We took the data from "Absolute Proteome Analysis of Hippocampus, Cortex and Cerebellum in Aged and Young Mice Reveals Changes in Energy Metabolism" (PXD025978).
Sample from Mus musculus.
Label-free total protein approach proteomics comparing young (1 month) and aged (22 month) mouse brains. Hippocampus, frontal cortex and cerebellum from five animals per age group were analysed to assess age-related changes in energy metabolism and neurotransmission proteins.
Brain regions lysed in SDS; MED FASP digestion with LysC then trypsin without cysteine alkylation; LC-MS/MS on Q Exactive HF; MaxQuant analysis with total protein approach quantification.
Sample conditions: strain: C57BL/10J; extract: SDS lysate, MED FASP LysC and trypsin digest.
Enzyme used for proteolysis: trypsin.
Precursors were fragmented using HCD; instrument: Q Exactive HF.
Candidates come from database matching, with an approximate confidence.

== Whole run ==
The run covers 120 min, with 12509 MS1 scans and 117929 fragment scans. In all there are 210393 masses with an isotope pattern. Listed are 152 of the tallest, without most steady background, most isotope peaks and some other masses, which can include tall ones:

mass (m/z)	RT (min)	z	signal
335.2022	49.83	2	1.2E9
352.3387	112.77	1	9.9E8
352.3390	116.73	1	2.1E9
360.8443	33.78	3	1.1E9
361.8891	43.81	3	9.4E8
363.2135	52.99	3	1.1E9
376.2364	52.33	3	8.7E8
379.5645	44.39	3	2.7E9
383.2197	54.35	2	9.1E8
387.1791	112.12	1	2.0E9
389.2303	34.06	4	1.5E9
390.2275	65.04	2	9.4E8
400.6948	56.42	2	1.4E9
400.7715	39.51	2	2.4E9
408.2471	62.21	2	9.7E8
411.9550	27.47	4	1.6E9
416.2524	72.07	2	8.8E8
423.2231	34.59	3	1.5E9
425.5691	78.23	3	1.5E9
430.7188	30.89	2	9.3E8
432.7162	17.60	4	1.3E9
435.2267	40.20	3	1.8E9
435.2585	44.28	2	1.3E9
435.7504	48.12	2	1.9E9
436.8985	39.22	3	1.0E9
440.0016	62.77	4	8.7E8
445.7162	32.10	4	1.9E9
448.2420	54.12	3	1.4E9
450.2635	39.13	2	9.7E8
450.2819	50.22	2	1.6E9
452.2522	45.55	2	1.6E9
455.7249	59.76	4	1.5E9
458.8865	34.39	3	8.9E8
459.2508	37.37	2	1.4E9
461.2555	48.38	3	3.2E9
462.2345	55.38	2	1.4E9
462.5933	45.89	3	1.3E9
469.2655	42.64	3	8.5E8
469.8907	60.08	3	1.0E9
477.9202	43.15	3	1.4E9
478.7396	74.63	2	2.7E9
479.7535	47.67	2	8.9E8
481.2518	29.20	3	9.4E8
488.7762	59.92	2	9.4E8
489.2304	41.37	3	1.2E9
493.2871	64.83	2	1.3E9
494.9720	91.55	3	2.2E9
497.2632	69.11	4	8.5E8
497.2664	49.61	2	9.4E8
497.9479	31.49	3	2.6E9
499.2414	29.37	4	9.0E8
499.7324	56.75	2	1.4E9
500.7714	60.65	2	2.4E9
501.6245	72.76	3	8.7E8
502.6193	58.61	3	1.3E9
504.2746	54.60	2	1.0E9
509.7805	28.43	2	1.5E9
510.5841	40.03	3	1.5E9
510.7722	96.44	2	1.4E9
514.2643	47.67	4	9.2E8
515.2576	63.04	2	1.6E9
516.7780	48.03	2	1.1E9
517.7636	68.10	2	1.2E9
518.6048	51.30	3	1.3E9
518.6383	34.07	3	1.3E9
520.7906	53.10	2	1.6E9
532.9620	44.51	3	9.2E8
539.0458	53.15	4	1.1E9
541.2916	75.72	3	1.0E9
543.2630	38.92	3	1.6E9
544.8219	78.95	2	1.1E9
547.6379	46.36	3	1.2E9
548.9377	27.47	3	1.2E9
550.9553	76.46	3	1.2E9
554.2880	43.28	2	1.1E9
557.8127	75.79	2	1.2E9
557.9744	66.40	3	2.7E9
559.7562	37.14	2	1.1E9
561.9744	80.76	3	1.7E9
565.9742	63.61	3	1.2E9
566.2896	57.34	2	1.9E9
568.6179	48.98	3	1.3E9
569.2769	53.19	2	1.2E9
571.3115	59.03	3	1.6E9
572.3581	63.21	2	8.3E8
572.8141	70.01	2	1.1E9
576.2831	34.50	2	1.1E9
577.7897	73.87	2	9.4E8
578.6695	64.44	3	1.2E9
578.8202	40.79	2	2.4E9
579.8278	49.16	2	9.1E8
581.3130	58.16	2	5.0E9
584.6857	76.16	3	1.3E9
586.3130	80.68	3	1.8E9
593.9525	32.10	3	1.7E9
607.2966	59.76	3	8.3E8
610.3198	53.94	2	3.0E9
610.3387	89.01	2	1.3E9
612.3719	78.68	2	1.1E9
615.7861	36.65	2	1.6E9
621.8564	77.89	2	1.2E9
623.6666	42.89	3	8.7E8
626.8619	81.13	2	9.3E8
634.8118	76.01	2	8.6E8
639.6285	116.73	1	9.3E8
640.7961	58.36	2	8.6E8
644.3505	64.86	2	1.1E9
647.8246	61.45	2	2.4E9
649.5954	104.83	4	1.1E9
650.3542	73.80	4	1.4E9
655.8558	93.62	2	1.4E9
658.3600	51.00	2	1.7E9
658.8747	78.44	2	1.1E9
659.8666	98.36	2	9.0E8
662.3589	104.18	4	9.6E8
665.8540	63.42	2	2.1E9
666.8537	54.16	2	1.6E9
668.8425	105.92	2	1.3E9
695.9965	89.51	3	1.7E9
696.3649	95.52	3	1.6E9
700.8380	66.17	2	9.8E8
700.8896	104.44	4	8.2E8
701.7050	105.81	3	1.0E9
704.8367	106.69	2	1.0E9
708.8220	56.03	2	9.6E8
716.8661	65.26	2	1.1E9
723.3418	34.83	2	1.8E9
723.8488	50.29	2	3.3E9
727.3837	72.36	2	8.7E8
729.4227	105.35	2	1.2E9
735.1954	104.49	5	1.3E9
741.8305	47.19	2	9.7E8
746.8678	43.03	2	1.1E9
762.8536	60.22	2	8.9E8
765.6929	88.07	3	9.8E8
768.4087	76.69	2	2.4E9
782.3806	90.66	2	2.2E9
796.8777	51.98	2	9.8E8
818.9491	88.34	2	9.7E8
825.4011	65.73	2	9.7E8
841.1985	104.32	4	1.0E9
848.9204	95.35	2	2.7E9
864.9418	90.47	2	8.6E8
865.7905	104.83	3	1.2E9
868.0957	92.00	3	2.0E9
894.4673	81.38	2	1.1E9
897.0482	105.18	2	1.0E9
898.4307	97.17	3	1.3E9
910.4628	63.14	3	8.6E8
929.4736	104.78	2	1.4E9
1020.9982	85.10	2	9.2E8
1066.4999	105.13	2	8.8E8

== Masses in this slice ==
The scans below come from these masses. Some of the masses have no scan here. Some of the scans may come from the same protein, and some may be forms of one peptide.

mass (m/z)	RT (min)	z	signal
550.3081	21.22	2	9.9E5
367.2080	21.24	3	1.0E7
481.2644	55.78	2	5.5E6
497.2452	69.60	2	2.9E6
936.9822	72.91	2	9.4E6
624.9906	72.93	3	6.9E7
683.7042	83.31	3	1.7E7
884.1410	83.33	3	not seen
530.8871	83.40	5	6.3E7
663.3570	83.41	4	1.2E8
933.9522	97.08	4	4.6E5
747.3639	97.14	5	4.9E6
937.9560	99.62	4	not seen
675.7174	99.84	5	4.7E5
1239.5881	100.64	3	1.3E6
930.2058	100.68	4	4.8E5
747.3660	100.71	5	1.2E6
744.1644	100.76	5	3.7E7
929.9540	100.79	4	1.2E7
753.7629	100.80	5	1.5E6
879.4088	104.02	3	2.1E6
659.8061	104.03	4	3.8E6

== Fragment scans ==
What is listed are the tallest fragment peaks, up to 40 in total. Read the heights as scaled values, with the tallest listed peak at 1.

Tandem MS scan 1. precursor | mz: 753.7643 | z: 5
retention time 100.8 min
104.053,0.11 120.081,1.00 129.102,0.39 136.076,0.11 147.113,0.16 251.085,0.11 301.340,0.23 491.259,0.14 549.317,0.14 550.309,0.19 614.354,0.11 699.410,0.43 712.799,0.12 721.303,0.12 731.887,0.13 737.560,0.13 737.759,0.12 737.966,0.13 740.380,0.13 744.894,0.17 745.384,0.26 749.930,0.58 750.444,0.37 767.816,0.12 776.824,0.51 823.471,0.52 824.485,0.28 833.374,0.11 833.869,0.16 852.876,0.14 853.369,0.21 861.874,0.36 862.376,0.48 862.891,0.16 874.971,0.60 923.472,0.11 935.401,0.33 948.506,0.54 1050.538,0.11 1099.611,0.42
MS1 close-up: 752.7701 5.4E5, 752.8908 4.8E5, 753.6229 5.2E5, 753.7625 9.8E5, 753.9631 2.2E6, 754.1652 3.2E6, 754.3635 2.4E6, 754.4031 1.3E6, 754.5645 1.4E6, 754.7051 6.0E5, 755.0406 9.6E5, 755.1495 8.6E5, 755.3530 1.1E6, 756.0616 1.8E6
Leading candidate: EGSSHNW[+31.9898]QHITDQIGM[+15.9949]FCFTGLKPEQVERLTK
Confidence: speculative, 30%
Not ruled out: none of these, fair, 70%
From: Aspartate aminotransferase, mitochondrial (Got2, P05202), if the peptide is right
Fragment matches:
ion	m/z
imm(F)	120.08
y15++	874.97
y13++	749.93
y16++	948.51
y14++	823.47
b13++	776.82
b15++ isotope	862.38
y12++	699.41
y9+	1099.61
y1-H2O+	129.10
b15++	861.87
b16++	935.40
b15-NH3++	853.37
y9++	550.31
b14++ isotope	833.87
y1+	147.11
b15-H2O++	852.88
y14+++	549.32
b12++	712.80
b13-H2O++	767.82
int FC	251.09
y10++	614.35
b14++	833.37
imm(M)	104.05
y18++	1050.54

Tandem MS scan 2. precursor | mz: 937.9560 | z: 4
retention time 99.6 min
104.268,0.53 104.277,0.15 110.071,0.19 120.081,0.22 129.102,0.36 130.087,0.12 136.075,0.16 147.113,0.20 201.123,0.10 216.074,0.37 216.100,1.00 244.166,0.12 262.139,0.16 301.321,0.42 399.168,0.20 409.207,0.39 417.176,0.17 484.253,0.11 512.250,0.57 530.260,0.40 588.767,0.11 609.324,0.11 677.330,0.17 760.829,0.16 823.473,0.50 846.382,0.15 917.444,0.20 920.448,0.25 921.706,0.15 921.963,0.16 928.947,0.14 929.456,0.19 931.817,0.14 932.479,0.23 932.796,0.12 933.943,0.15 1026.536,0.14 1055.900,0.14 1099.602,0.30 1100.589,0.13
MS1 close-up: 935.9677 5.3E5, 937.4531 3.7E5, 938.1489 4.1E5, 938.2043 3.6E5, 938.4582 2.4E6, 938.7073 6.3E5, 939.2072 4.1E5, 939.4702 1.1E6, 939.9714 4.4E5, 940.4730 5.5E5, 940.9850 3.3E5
Leading candidate: EGSSHNWQHITDQIGMFC[+31.9898]FTGLKPEQVERLTK
Confidence: speculative, 25%
Not ruled out: EGSSHNWQHITDQIGM[+31.9898]FCFTGLKPEQVERLTK, speculative, 5%; none of these, fair, 70%
The fragments leave the site open.
From: Aspartate aminotransferase, mitochondrial (Got2, P05202), if the peptide is right
Fragment matches (best match):
ion	m/z
y14++	823.47
y1-H2O+	129.10
y9+	1099.60
imm(F)	120.08
y1+	147.11
imm(H)	110.07
b13++	760.83
y1-NH3+	130.09
b10++	588.77

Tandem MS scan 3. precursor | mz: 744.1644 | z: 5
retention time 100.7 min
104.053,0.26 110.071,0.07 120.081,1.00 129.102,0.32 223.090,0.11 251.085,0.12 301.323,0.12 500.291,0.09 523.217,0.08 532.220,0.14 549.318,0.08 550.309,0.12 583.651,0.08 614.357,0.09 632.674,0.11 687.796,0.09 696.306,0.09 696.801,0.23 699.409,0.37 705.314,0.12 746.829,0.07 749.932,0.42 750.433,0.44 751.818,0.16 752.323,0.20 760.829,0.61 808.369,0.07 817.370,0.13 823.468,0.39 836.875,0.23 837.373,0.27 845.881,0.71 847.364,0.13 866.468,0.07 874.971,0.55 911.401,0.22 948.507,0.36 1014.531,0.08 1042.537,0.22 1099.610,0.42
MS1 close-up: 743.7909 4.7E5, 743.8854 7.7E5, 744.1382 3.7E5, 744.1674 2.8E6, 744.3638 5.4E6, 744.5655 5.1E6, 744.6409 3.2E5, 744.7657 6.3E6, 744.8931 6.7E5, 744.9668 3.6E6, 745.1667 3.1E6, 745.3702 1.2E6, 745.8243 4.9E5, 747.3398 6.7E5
Leading candidate: EGSSHNWQHITDQIGMFCFTGLKPEQVERLTK
Confidence: good, 90%
From: Aspartate aminotransferase, mitochondrial (Got2, P05202)
Fragment matches:
ion	m/z
imm(F)	120.08
b15++	845.88
b13++	760.83
y15++	874.97
y13++ isotope	750.43
y13++	749.93
y9+	1099.61
y14++	823.47
y12++	699.41
y16++	948.51
y1-H2O+	129.10
b15-NH3++	837.37
imm(M)	104.05
b15-H2O++	836.88
b12++	696.80
y18++	1042.54
b16++	911.40
b13-NH3++	752.32
b13-H2O++	751.82
b9++	532.22
b14++	817.37
int FC	251.09
y9++	550.31
y16+++	632.67
int FC-CO	223.09
y10++	614.36
y13+++	500.29
b12-H2O++	687.80
y14+++	549.32
y15+++	583.65
b9-H2O++	523.22
imm(H)	110.07
b14-H2O++	808.37

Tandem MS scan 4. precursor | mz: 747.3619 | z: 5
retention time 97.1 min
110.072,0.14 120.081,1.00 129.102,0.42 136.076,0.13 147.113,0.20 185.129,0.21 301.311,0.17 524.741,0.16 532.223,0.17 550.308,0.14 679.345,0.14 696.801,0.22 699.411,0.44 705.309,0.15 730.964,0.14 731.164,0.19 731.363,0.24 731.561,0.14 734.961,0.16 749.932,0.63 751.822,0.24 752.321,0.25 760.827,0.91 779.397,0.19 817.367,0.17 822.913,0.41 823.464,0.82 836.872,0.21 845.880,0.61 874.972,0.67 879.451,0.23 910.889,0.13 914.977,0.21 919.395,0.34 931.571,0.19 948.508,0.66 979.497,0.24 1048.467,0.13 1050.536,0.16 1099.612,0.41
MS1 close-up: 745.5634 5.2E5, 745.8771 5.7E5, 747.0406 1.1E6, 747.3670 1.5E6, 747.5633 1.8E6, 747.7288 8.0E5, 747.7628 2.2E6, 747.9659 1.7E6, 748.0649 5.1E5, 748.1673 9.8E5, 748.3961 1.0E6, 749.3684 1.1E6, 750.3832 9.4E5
Relative to scan 3, the neutral mass is about 15.99 Da heavier. Recurring here: that scan's b15++, y9+, y9++, y12++, y13++, y14++, y15++ and y16++. Moved by the same mass, divided by the ion's charge: that scan's b16++ to 919.40, y18++ to 1050.54.
Leading candidate: EGSSHNWQHITDQIGM[+15.9949]FCFTGLKPEQVERLTK
Confidence: good, 90%
From: Aspartate aminotransferase, mitochondrial (Got2, P05202)
Fragment matches:
ion	m/z
imm(F)	120.08
b13++	760.83
y14++	823.46
y15++	874.97
y16++	948.51
y13++	749.93
b15++	845.88
y12++	699.41
y1-H2O+	129.10
y9+	1099.61
b16++	919.40
b13-NH3++	752.32
b13-H2O++	751.82
b12++	696.80
b15-H2O++	836.87
y1+	147.11
b14++	817.37
b9++	532.22
y18++	1050.54
imm(H)	110.07
y9++	550.31
b16-NH3++	910.89

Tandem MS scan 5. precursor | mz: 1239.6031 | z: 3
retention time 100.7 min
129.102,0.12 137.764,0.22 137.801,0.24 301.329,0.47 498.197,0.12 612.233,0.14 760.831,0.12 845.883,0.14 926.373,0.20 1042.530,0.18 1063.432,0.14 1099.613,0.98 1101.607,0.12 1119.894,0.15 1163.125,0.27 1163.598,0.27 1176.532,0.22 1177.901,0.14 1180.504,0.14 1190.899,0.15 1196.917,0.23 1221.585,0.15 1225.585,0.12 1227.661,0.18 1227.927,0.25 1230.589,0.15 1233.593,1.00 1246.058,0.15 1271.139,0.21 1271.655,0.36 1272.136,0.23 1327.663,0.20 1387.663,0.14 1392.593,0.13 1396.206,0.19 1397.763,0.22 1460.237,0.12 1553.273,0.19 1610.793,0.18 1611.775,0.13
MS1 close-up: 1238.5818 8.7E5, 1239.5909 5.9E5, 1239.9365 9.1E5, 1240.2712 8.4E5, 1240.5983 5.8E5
The same neutral mass as scan 3, at another charge and at about the same time. Shared peaks include that scan's b13++, b15++, y9+ and y18++.
Leading candidate: EGSSHNWQHITDQIGMFCFTGLKPEQVERLTK
Confidence: good, 90%
From: Aspartate aminotransferase, mitochondrial (Got2, P05202)
Fragment matches:
ion	m/z
prec-H2O+++	1233.59
y9+	1099.61
y20++	1163.13
b10+	1176.53
y22++	1271.14
b8+	926.37
y23++	1327.66
y24++	1396.21
y26++	1553.27
y18++	1042.53
b9+	1063.43
b15++	845.88
b6+	612.23
b21-NH3++	1180.50
b12+	1392.59
b5+	498.20
y25++	1460.24
b13++	760.83
y1-H2O+	129.10

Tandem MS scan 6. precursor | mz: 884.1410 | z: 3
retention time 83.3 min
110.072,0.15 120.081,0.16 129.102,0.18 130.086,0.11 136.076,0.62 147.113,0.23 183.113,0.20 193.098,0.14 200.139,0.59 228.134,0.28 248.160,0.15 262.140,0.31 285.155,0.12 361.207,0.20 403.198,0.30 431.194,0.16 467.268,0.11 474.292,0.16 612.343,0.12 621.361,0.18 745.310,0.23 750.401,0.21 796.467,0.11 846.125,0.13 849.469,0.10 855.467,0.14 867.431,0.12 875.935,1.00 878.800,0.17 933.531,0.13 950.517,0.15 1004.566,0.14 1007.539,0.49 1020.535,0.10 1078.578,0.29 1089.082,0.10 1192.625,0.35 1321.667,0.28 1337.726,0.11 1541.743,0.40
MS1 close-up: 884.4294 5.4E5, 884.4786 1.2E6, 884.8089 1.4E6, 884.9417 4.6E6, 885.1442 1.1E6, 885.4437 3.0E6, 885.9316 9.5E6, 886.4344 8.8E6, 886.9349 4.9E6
Leading candidate: DGRISVAGVTSGNVGYLAHAIHQVTK
Confidence: good, 90%
From: Aspartate aminotransferase, mitochondrial (Got2, P05202)
Fragment matches:
ion	m/z
imm(Y)	136.08
int VAG	228.13
y1+	147.11
y1-H2O+	129.10
y2+	248.16
imm(H)	110.07
y9+	1004.57
b9+	855.47
y8+	933.53
y5+	612.34
y8++	467.27
y1-NH3+	130.09
y7+	796.47
y12+	1337.73

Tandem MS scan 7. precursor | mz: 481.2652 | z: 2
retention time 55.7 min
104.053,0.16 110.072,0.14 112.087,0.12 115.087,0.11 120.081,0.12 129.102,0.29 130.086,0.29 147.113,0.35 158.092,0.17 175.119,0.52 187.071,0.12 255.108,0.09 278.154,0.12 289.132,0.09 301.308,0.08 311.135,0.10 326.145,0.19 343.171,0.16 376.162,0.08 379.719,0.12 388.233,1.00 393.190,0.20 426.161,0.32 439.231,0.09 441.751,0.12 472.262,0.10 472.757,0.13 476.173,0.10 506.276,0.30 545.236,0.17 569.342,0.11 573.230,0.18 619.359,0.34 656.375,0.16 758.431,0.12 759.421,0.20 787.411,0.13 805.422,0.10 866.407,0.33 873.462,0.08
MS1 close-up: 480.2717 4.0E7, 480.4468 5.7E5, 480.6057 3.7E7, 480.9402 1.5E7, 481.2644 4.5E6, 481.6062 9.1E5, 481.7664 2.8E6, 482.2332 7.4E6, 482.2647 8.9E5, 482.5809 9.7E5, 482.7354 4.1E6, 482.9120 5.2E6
Leading candidate: ADRIISMR
Confidence: firm, 99%
From: Aspartate aminotransferase, mitochondrial (Got2, P05202)
Fragment matches:
ion	m/z
y6++	388.23
y1+	175.12
y5+	619.36
y4+	506.28
a7+	759.42
y3+	393.19
b3-NH3+	326.15
y1-NH3+	158.09
b3+	343.17
imm(M)	104.05
b6+	656.38
b7+	787.41
prec-NH3++	472.76
b2+	187.07
imm(R-NH3)	112.09
y6-NH3+	758.43
y6-NH3++	379.72
b5+	569.34
prec-H2O++	472.26
y2-NH3+	289.13
b4-NH3+	439.23
y7-NH3+	873.46
y3-NH3+	376.16

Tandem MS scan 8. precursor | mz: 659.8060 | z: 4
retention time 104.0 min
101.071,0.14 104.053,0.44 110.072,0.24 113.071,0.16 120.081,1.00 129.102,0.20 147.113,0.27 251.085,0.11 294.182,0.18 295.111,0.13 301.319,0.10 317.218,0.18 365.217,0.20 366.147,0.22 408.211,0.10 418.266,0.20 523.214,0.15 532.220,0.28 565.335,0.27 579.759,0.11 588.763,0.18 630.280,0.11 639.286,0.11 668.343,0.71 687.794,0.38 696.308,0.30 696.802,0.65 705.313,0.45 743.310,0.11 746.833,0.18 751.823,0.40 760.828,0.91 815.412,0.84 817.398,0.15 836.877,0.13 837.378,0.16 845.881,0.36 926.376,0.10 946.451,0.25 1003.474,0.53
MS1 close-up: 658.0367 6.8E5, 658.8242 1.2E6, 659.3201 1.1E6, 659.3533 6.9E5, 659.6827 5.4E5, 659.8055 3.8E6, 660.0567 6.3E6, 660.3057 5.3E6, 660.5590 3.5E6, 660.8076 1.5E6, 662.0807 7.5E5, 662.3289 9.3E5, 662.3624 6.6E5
Against scan 3, this peptide measures about 1080.59 Da lighter. Recurring here: that scan's b9++, b12++, b13++ and b15++. Moved by the same mass, divided by the ion's charge: that scan's y16++ to 408.21 (y7++ here).
Leading candidate: EGSSHNWQHITDQIGMFCFTGLK
Confidence: firm, 99%
From: Aspartate aminotransferase, mitochondrial (Got2, P05202)
Fragment matches:
ion	m/z
imm(F)	120.08
b13++	760.83
y7+	815.41
y6+	668.34
b12++	696.80
y9+	1003.47
imm(M)	104.05
b13-H2O++	751.82
b12-H2O++	687.79
b15++	845.88
b9++	532.22
y5+	565.34
y1+	147.11
y8+	946.45
imm(H)	110.07
y1-H2O+	129.10
y4+	418.27
y3+	317.22
b10++	588.76
b15-H2O++ isotope	837.38
b9-H2O++	523.21
imm(Q)	101.07
b15-H2O++	836.88
int FC	251.09
b10-H2O++	579.76
b11++	639.29
b11-H2O++	630.28
b8+	926.38
y7++	408.21

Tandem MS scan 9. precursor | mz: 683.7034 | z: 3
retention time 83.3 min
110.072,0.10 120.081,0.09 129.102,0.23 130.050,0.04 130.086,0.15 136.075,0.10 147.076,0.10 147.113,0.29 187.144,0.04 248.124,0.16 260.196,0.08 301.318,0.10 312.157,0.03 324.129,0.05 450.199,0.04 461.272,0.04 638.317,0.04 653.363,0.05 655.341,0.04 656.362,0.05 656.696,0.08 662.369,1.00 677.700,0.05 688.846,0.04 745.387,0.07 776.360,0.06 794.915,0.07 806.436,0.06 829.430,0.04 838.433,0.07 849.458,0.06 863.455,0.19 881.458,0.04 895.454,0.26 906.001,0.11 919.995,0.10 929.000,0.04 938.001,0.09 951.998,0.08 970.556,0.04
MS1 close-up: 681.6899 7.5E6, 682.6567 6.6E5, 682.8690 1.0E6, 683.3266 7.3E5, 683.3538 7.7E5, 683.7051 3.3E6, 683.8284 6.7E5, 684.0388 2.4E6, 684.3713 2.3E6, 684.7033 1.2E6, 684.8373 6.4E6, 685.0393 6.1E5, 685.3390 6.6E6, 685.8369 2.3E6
Leading candidate: GMADRIISM[+15.9949]RTQLVSNLK
Confidence: tentative, 45%
Not ruled out: GM[+15.9949]ADRIISMRTQLVSNLK, tentative, 40%
The fragments leave the site open.
From: Aspartate aminotransferase, mitochondrial (Got2, P05202)
Fragment matches (best match):
ion	m/z
prec-CH4SO+++	662.37
y1+	147.11
b16++	895.45
y1-H2O+	129.10
y1-NH3+	130.09
y2+	260.20
b17++	952.00
b13++	745.39
b14++	794.92
b15++	838.43
prec-H2O+++	677.70
b12++	688.85
b15-H2O++	829.43
y4+	461.27

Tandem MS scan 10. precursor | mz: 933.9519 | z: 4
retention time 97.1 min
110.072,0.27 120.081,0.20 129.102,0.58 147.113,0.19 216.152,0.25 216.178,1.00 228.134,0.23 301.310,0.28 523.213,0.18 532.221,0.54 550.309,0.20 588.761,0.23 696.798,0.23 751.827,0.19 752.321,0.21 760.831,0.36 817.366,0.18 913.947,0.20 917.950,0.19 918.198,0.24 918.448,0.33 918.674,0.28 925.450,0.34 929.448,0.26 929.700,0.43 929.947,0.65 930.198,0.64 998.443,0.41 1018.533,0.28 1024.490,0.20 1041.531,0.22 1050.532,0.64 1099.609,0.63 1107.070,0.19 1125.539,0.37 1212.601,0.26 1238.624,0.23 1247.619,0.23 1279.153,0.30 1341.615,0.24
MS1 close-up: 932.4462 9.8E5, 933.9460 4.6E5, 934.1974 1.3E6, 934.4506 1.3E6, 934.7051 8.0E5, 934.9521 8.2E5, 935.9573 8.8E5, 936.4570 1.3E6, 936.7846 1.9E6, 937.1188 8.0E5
Same neutral mass as scan 4, at another charge and at about the same time. Shared peaks include scan 4's b9++, b12++, b13++, b14++, y1+, y9+, y9++ and y18++.
Leading candidate: EGSSHNWQHITDQIGM[+15.9949]FCFTGLKPEQVERLTK
Confidence: tentative, 60%
Not ruled out: none of these, tentative, 40%
From: Aspartate aminotransferase, mitochondrial (Got2, P05202), if the peptide is right
Fragment matches:
ion	m/z
prec-NH3++++ isotope	929.95
prec-NH3++++ 2nd isotope	930.20
y18++	1050.53
y9+	1099.61
y1-H2O+	129.10
b9++	532.22
prec-NH3++++	929.70
b13++	760.83
prec-CH4SO++++ 2nd isotope	918.45
y22++	1279.15
y18-CH4SO++	1018.53
imm(H)	110.07
prec-H2O++++	929.45
prec-CH4SO++++ isotope	918.20
int QV	228.13
b10++	588.76
b12++	696.80
y18-H2O++	1041.53
b13-NH3++	752.32
imm(F)	120.08
y9++	550.31
b13-H2O++	751.83
y19++	1107.07
prec-CH4SO++++	917.95
y1+	147.11
b14++	817.37
b9-H2O++	523.21

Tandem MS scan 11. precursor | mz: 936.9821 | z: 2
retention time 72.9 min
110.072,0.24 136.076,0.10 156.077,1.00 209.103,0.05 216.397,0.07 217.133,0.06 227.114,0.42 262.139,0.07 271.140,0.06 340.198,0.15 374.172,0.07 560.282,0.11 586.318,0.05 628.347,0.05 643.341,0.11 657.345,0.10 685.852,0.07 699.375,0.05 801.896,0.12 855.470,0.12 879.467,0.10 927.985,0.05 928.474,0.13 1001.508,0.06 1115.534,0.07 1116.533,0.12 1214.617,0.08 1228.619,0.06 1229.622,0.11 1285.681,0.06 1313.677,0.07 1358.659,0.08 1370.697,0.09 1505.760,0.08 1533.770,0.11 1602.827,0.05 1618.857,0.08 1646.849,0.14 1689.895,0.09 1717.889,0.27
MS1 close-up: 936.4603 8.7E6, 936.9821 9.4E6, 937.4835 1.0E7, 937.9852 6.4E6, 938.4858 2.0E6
Relative to scan 6, this peptide measures about 777.45 Da lighter. Shared peaks include scan 6's b9+. Moved by the same mass: that scan's y8+ to 156.08 (y1+ here), y9+ to 227.11 (y2+ here), y12+ to 560.28 (y5+ here).
Leading candidate: DGRISVAGVTSGNVGYLAH
Confidence: firm, 99%
From: Aspartate aminotransferase, mitochondrial (Got2, P05202)
Fragment matches:
ion	m/z
y1+	156.08
y2+	227.11
b18+	1717.89
imm(H)	110.07
y3+	340.20
b17+	1646.85
prec-NH3++	928.47
b9+	855.47
y5+	560.28
b16+	1533.77
y18++	879.47
imm(Y)	136.08
b14++	657.35
b15+	1370.70
a18+	1689.90
b13+	1214.62
a17+	1618.86
a16+	1505.76
b14+	1313.68
b15++	685.85
a14+	1285.68
int GNV	271.14
y2-H2O+	209.10
prec-H2O++	927.99
b6+	628.35
b7+	699.38

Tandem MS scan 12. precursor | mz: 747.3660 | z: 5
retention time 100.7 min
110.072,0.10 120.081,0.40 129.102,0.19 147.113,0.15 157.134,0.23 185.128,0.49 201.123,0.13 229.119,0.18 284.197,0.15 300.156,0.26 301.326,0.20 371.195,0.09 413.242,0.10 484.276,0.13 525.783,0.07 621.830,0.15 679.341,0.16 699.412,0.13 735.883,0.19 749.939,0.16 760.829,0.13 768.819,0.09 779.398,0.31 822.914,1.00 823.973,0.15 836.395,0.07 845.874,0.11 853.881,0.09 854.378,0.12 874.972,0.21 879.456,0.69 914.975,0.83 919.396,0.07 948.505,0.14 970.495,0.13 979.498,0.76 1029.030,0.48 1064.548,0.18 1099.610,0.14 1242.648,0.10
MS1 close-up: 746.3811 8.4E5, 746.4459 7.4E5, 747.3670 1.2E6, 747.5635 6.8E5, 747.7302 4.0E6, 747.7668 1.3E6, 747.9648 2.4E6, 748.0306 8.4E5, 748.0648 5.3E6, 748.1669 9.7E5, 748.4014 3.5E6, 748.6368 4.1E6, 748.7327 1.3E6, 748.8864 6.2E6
Same precursor as scan 4, but 4 min later. The peaks in common include scan 4's b15++, b16++, y1+, y9+, y12++, y13++, y15++ and y16++.
Leading candidate: EGSSHNWQHITDQIGM[+15.9949]FCFTGLKPEQVERLTK
Confidence: good, 90%
From: Aspartate aminotransferase, mitochondrial (Got2, P05202)
Fragment matches:
ion	m/z
imm(F)	120.08
y15++	874.97
y1-H2O+	129.10
y13++	749.94
y1+	147.11
y16++	948.51
y9+	1099.61
b13++	760.83
y12++	699.41
b15++	845.87
imm(H)	110.07
b16++	919.40
Probably mixed in: LAVEALSSLDGDLSGRYYALK, charge 3, m/z 747.73; its peaks: b2+ 185.13, b3+ 284.20, b4+ 413.24, b5+ 484.28, y11+ 1242.65

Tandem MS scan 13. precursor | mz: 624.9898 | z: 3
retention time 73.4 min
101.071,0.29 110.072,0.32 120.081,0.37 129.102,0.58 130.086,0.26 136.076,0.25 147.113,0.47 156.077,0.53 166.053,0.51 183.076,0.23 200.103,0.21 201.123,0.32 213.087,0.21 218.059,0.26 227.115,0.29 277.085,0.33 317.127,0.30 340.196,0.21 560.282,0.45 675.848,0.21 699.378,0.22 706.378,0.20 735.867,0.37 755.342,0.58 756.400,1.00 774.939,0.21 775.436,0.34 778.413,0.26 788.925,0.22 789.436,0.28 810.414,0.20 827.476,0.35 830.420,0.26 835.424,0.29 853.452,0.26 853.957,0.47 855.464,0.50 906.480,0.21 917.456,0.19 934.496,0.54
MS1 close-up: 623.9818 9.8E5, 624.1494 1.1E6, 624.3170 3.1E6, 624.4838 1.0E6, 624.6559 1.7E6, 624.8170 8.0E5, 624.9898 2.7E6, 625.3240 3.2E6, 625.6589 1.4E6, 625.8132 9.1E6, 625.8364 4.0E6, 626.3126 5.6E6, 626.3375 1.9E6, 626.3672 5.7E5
The same neutral mass as scan 11, at another charge. Recurring here: that scan's b7+, b9+, y1+, y2+, y3+ and y5+.
Leading candidate: DGRISVAGVTSGNVGYLAH
Confidence: firm, 99%
From: Aspartate aminotransferase, mitochondrial (Got2, P05202)
Fragment matches:
ion	m/z
b8+	756.40
y1+	156.08
b9+	855.46
y5+	560.28
a9+	827.48
imm(H)	110.07
y2+	227.12
y8+	830.42
imm(Y)	136.08
b7+	699.38
y3+	340.20
y9+	917.46

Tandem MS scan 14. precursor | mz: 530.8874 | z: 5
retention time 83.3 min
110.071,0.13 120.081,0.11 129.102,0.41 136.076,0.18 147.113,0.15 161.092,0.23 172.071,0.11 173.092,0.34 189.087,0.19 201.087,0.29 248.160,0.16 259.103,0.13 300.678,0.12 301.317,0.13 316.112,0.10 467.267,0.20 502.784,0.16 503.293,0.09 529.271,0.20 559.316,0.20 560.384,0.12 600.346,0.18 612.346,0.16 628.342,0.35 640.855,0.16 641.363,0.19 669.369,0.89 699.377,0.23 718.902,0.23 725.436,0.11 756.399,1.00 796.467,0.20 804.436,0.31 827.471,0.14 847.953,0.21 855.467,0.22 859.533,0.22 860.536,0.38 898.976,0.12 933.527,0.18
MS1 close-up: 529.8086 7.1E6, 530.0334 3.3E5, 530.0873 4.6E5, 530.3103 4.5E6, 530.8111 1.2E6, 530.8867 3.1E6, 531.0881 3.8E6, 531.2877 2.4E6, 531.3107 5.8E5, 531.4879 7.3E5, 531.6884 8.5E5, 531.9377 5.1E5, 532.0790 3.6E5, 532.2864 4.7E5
Same neutral mass as scan 6, at another charge and at about the same time. Shared peaks include that scan's b9+, y1+, y2+, y5+, y7+, y8+ and y8++.
Leading candidate: DGRISVAGVTSGNVGYLAHAIHQVTK
Confidence: firm, 99%
From: Aspartate aminotransferase, mitochondrial (Got2, P05202)
Fragment matches:
ion	m/z
b8+	756.40
y12++	669.37
y1-H2O+	129.10
b6+	628.34
y15++	804.44
int TS-CO	161.09
y13++	718.90
b7+	699.38
b9+	855.47
y16++	847.95
y7+	796.47
y8++	467.27
b5+	529.27
int TS	189.09
a6+	600.35
y8+	933.53
imm(Y)	136.08
y5+	612.35
y9++	502.78
y11++	640.86
y2+	248.16
y1+	147.11
a9+	827.47
imm(H)	110.07
int SGN	259.10
y6+	725.44
int GN	172.07

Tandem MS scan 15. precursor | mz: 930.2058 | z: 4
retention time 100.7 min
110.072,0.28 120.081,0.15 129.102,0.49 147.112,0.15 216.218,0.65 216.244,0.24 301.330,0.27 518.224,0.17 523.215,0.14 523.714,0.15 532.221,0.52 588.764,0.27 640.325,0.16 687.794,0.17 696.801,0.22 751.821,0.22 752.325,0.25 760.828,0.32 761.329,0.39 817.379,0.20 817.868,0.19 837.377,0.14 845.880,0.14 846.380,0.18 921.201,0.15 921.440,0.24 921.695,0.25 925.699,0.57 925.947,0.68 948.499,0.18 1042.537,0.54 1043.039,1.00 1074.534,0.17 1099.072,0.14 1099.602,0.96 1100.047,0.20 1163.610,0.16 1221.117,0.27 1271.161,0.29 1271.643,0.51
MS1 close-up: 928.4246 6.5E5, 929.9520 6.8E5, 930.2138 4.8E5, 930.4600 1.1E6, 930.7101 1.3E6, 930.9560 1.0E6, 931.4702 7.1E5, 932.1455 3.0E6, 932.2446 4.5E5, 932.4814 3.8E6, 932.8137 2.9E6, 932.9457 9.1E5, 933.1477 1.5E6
Leading candidate: EGSSHNWQHITDQIGMFCFTGLKPEQVERLTK isolated at M+1
Confidence: good, 85%
Not ruled out: none of these, speculative, 15%
From: Aspartate aminotransferase, mitochondrial (Got2, P05202)
Fragment matches:
ion	m/z
y18++ isotope	1043.04
y9+	1099.60
prec-NH3++++ isotope	925.95
prec-NH3++++	925.70
y18++	1042.54
b9++	532.22
y1-H2O+	129.10
b13++ isotope	761.33
b13++	760.83
y22++	1271.16
imm(H)	110.07
b10++	588.76
b13-NH3++	752.33
b13-H2O++	751.82
b12++	696.80
b14++	817.38
b15++ isotope	846.38
y16++	948.50
b12-H2O++	687.79
imm(F)	120.08
y1+	147.11
b9-NH3++	523.71
b9-H2O++	523.22
b15++	845.88
y19++	1099.07
b15-NH3++	837.38

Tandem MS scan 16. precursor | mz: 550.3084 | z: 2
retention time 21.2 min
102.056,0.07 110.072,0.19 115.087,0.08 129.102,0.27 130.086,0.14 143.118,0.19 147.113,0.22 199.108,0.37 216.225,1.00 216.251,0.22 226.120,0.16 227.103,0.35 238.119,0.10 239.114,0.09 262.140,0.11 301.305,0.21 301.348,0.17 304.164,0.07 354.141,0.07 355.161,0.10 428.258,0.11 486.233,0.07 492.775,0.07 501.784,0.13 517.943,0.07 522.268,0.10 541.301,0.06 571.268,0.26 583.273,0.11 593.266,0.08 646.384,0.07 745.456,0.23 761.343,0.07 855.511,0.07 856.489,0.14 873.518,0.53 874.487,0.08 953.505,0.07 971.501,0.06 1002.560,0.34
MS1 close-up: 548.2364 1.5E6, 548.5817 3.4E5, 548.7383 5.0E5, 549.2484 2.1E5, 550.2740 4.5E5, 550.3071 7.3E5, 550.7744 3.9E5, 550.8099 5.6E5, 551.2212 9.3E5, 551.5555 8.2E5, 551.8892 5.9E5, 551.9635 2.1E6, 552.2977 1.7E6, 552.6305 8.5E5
Leading candidate: PEQVERLTK
Confidence: firm, 99%
From: Aspartate aminotransferase, mitochondrial (Got2, P05202)
Fragment matches:
ion	m/z
y7+	873.52
a2+	199.11
b2+	227.10
y8+	1002.56
y1-H2O+	129.10
y6+	745.46
y1+	147.11
y1-NH3+	130.09
y7-NH3+	856.49
y8++	501.78
y7-H2O++	428.26
b5+	583.27
b3+	355.16
y7-H2O+	855.51
y5+	646.38
y8-H2O++	492.78
b8+	953.51
imm(E)	102.06
prec-H2O++	541.30

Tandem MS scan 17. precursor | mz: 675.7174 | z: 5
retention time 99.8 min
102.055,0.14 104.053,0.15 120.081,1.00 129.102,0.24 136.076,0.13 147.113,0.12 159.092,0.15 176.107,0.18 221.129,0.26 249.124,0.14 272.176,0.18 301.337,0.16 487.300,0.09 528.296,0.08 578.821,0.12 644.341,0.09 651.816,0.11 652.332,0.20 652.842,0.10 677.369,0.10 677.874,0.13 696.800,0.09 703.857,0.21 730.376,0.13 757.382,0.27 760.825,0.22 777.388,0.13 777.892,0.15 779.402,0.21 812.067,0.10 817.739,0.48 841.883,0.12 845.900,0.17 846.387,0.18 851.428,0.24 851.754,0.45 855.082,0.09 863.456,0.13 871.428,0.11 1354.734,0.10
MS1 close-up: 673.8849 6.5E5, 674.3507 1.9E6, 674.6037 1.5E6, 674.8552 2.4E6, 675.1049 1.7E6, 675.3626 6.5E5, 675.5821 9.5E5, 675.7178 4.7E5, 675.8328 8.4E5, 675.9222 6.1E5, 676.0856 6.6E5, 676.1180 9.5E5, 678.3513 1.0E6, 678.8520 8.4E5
Compared with scan 3, the neutral mass is about 342.24 Da lighter. Recurring here: that scan's b12++ and b13++. Moved by the same mass, divided by the ion's charge: scan 3's y9+ to 757.38 (y6+ here), y12++ to 528.30 (y9++ here), y13++ to 578.82 (y10++ here), y15++ to 703.86 (y12++ here), y16++ to 777.39 (y13++ here).
Leading candidate: EGSSHNWQHITDQIGMFCFTGLKPEQVER
Confidence: good, 90%
From: Aspartate aminotransferase, mitochondrial (Got2, P05202)
Fragment matches:
ion	m/z
imm(F)	120.08
y6+	757.38
b13++	760.83
y12++	703.86
y13++ isotope	777.89
imm(W)	159.09
imm(M)	104.05
a1+	102.06
y13++	777.39
y10++	578.82
y15++	871.43
b12++	696.80
y9++	528.30

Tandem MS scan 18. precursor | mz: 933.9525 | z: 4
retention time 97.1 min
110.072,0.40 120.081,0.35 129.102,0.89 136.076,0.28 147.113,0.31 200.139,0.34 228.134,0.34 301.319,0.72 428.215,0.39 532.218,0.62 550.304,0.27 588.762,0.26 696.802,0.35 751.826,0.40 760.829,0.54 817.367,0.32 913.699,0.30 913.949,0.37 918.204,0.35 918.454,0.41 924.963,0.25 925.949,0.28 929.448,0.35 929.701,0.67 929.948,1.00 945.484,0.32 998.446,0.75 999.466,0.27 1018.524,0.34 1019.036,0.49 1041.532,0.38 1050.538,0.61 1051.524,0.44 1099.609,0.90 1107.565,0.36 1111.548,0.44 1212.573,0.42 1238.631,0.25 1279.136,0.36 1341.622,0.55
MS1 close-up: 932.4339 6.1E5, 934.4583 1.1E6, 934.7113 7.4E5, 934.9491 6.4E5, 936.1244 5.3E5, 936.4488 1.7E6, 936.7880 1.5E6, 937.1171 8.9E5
Same neutral mass as scan 4, at another charge and at about the same time. Shared peaks include scan 4's b9++, b12++, b13++, b14++, y1+, y9+, y9++ and y18++.
Leading candidate: EGSSHNWQHITDQIGM[+15.9949]FCFTGLKPEQVERLTK
Confidence: tentative, 60%
Not ruled out: none of these, tentative, 40%
From: Aspartate aminotransferase, mitochondrial (Got2, P05202), if the peptide is right
Fragment matches:
ion	m/z
prec-NH3++++ isotope	929.95
y9+	1099.61
y1-H2O+	129.10
prec-NH3++++	929.70
b9++	532.22
y18++	1050.54
b13++	760.83
b13-H2O++	751.83
imm(H)	110.07
y18-H2O++	1041.53
y22++	1279.14
prec-H2O++++	929.45
imm(F)	120.08
b12++	696.80
b14++	817.37
y1+	147.11
y9++	550.30
b10++	588.76
Probably mixed in: NLEAVETLGSTSTICSDK, charge 2, m/z 934.45; its peaks: b2+ 228.13, b4+ 428.22, y10+ 998.45, y12+ 1212.57, y13+ 1341.62

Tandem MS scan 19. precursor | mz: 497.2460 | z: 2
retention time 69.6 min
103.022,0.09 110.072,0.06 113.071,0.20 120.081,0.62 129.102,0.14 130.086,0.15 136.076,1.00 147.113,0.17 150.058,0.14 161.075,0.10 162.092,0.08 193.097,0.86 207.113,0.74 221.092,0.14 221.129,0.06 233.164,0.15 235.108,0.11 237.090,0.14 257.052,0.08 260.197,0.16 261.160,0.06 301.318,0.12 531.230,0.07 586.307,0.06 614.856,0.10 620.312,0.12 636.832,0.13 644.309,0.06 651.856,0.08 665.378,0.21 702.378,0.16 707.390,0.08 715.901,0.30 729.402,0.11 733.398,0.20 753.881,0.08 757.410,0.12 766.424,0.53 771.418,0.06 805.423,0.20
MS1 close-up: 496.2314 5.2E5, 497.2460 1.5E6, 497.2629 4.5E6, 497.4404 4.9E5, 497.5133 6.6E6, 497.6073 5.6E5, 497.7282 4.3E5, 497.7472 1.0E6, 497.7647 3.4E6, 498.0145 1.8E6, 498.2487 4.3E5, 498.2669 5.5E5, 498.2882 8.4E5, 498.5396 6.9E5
Leading candidate: GMADRIISM
Confidence: fair, 80%
Not ruled out: none of these, speculative, 20%
From: Aspartate aminotransferase, mitochondrial (Got2, P05202), if the peptide is right
Fragment matches:
ion	m/z
y7+	805.42
y2+	237.09
y1+	150.06
b7+	757.41
a7+	729.40
a2+	161.08
b5+	531.23
b6+	644.31

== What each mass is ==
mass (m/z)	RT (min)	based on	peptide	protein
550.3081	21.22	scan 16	PEQVERLTK	Got2
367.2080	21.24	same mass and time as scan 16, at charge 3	PEQVERLTK	Got2
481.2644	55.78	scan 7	ADRIISMR	Got2
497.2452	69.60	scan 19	GMADRIISM (uncertain)	Got2, if the peptide is right
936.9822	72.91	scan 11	DGRISVAGVTSGNVGYLAH	Got2
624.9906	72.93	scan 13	DGRISVAGVTSGNVGYLAH	Got2
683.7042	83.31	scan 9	GMADRIISM[+15.9949]RTQLVSNLK (site uncertain)	Got2
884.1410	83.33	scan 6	DGRISVAGVTSGNVGYLAHAIHQVTK	Got2
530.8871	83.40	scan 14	DGRISVAGVTSGNVGYLAHAIHQVTK	Got2
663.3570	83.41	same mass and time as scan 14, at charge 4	DGRISVAGVTSGNVGYLAHAIHQVTK	Got2
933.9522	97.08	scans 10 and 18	EGSSHNWQHITDQIGM[+15.9949]FCFTGLKPEQVERLTK (uncertain)	Got2, if the peptide is right
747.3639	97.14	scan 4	EGSSHNWQHITDQIGM[+15.9949]FCFTGLKPEQVERLTK	Got2
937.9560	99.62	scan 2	EGSSHNWQHITDQIGMFC[+31.9898]FTGLKPEQVERLTK (only a guess)	Got2, if the peptide is right
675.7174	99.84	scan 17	EGSSHNWQHITDQIGMFCFTGLKPEQVER	Got2
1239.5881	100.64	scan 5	EGSSHNWQHITDQIGMFCFTGLKPEQVERLTK	Got2
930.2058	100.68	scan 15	EGSSHNWQHITDQIGMFCFTGLKPEQVERLTK isolated at M+1	Got2
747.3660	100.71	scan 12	EGSSHNWQHITDQIGM[+15.9949]FCFTGLKPEQVERLTK	Got2
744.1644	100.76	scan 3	EGSSHNWQHITDQIGMFCFTGLKPEQVERLTK	Got2
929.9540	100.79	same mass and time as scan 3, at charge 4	EGSSHNWQHITDQIGMFCFTGLKPEQVERLTK	Got2
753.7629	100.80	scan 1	EGSSHNW[+31.9898]QHITDQIGM[+15.9949]FCFTGLKPEQVERLTK (only a guess)	Got2, if the peptide is right
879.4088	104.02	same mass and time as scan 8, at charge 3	EGSSHNWQHITDQIGMFCFTGLK	Got2
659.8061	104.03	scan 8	EGSSHNWQHITDQIGMFCFTGLK	Got2

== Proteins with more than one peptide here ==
- Scans 3, 4, 5, 6, 7, 8, 9, 11, 12, 13, 14, 15, 16 and 17: 8 peptides of Aspartate aminotransferase, mitochondrial (Got2, P05202). These scans cover residues 346-363, 365-396 and 405-430 of its 430 residues. Scans 1, 2, 10, 18 and 19 may belong here too.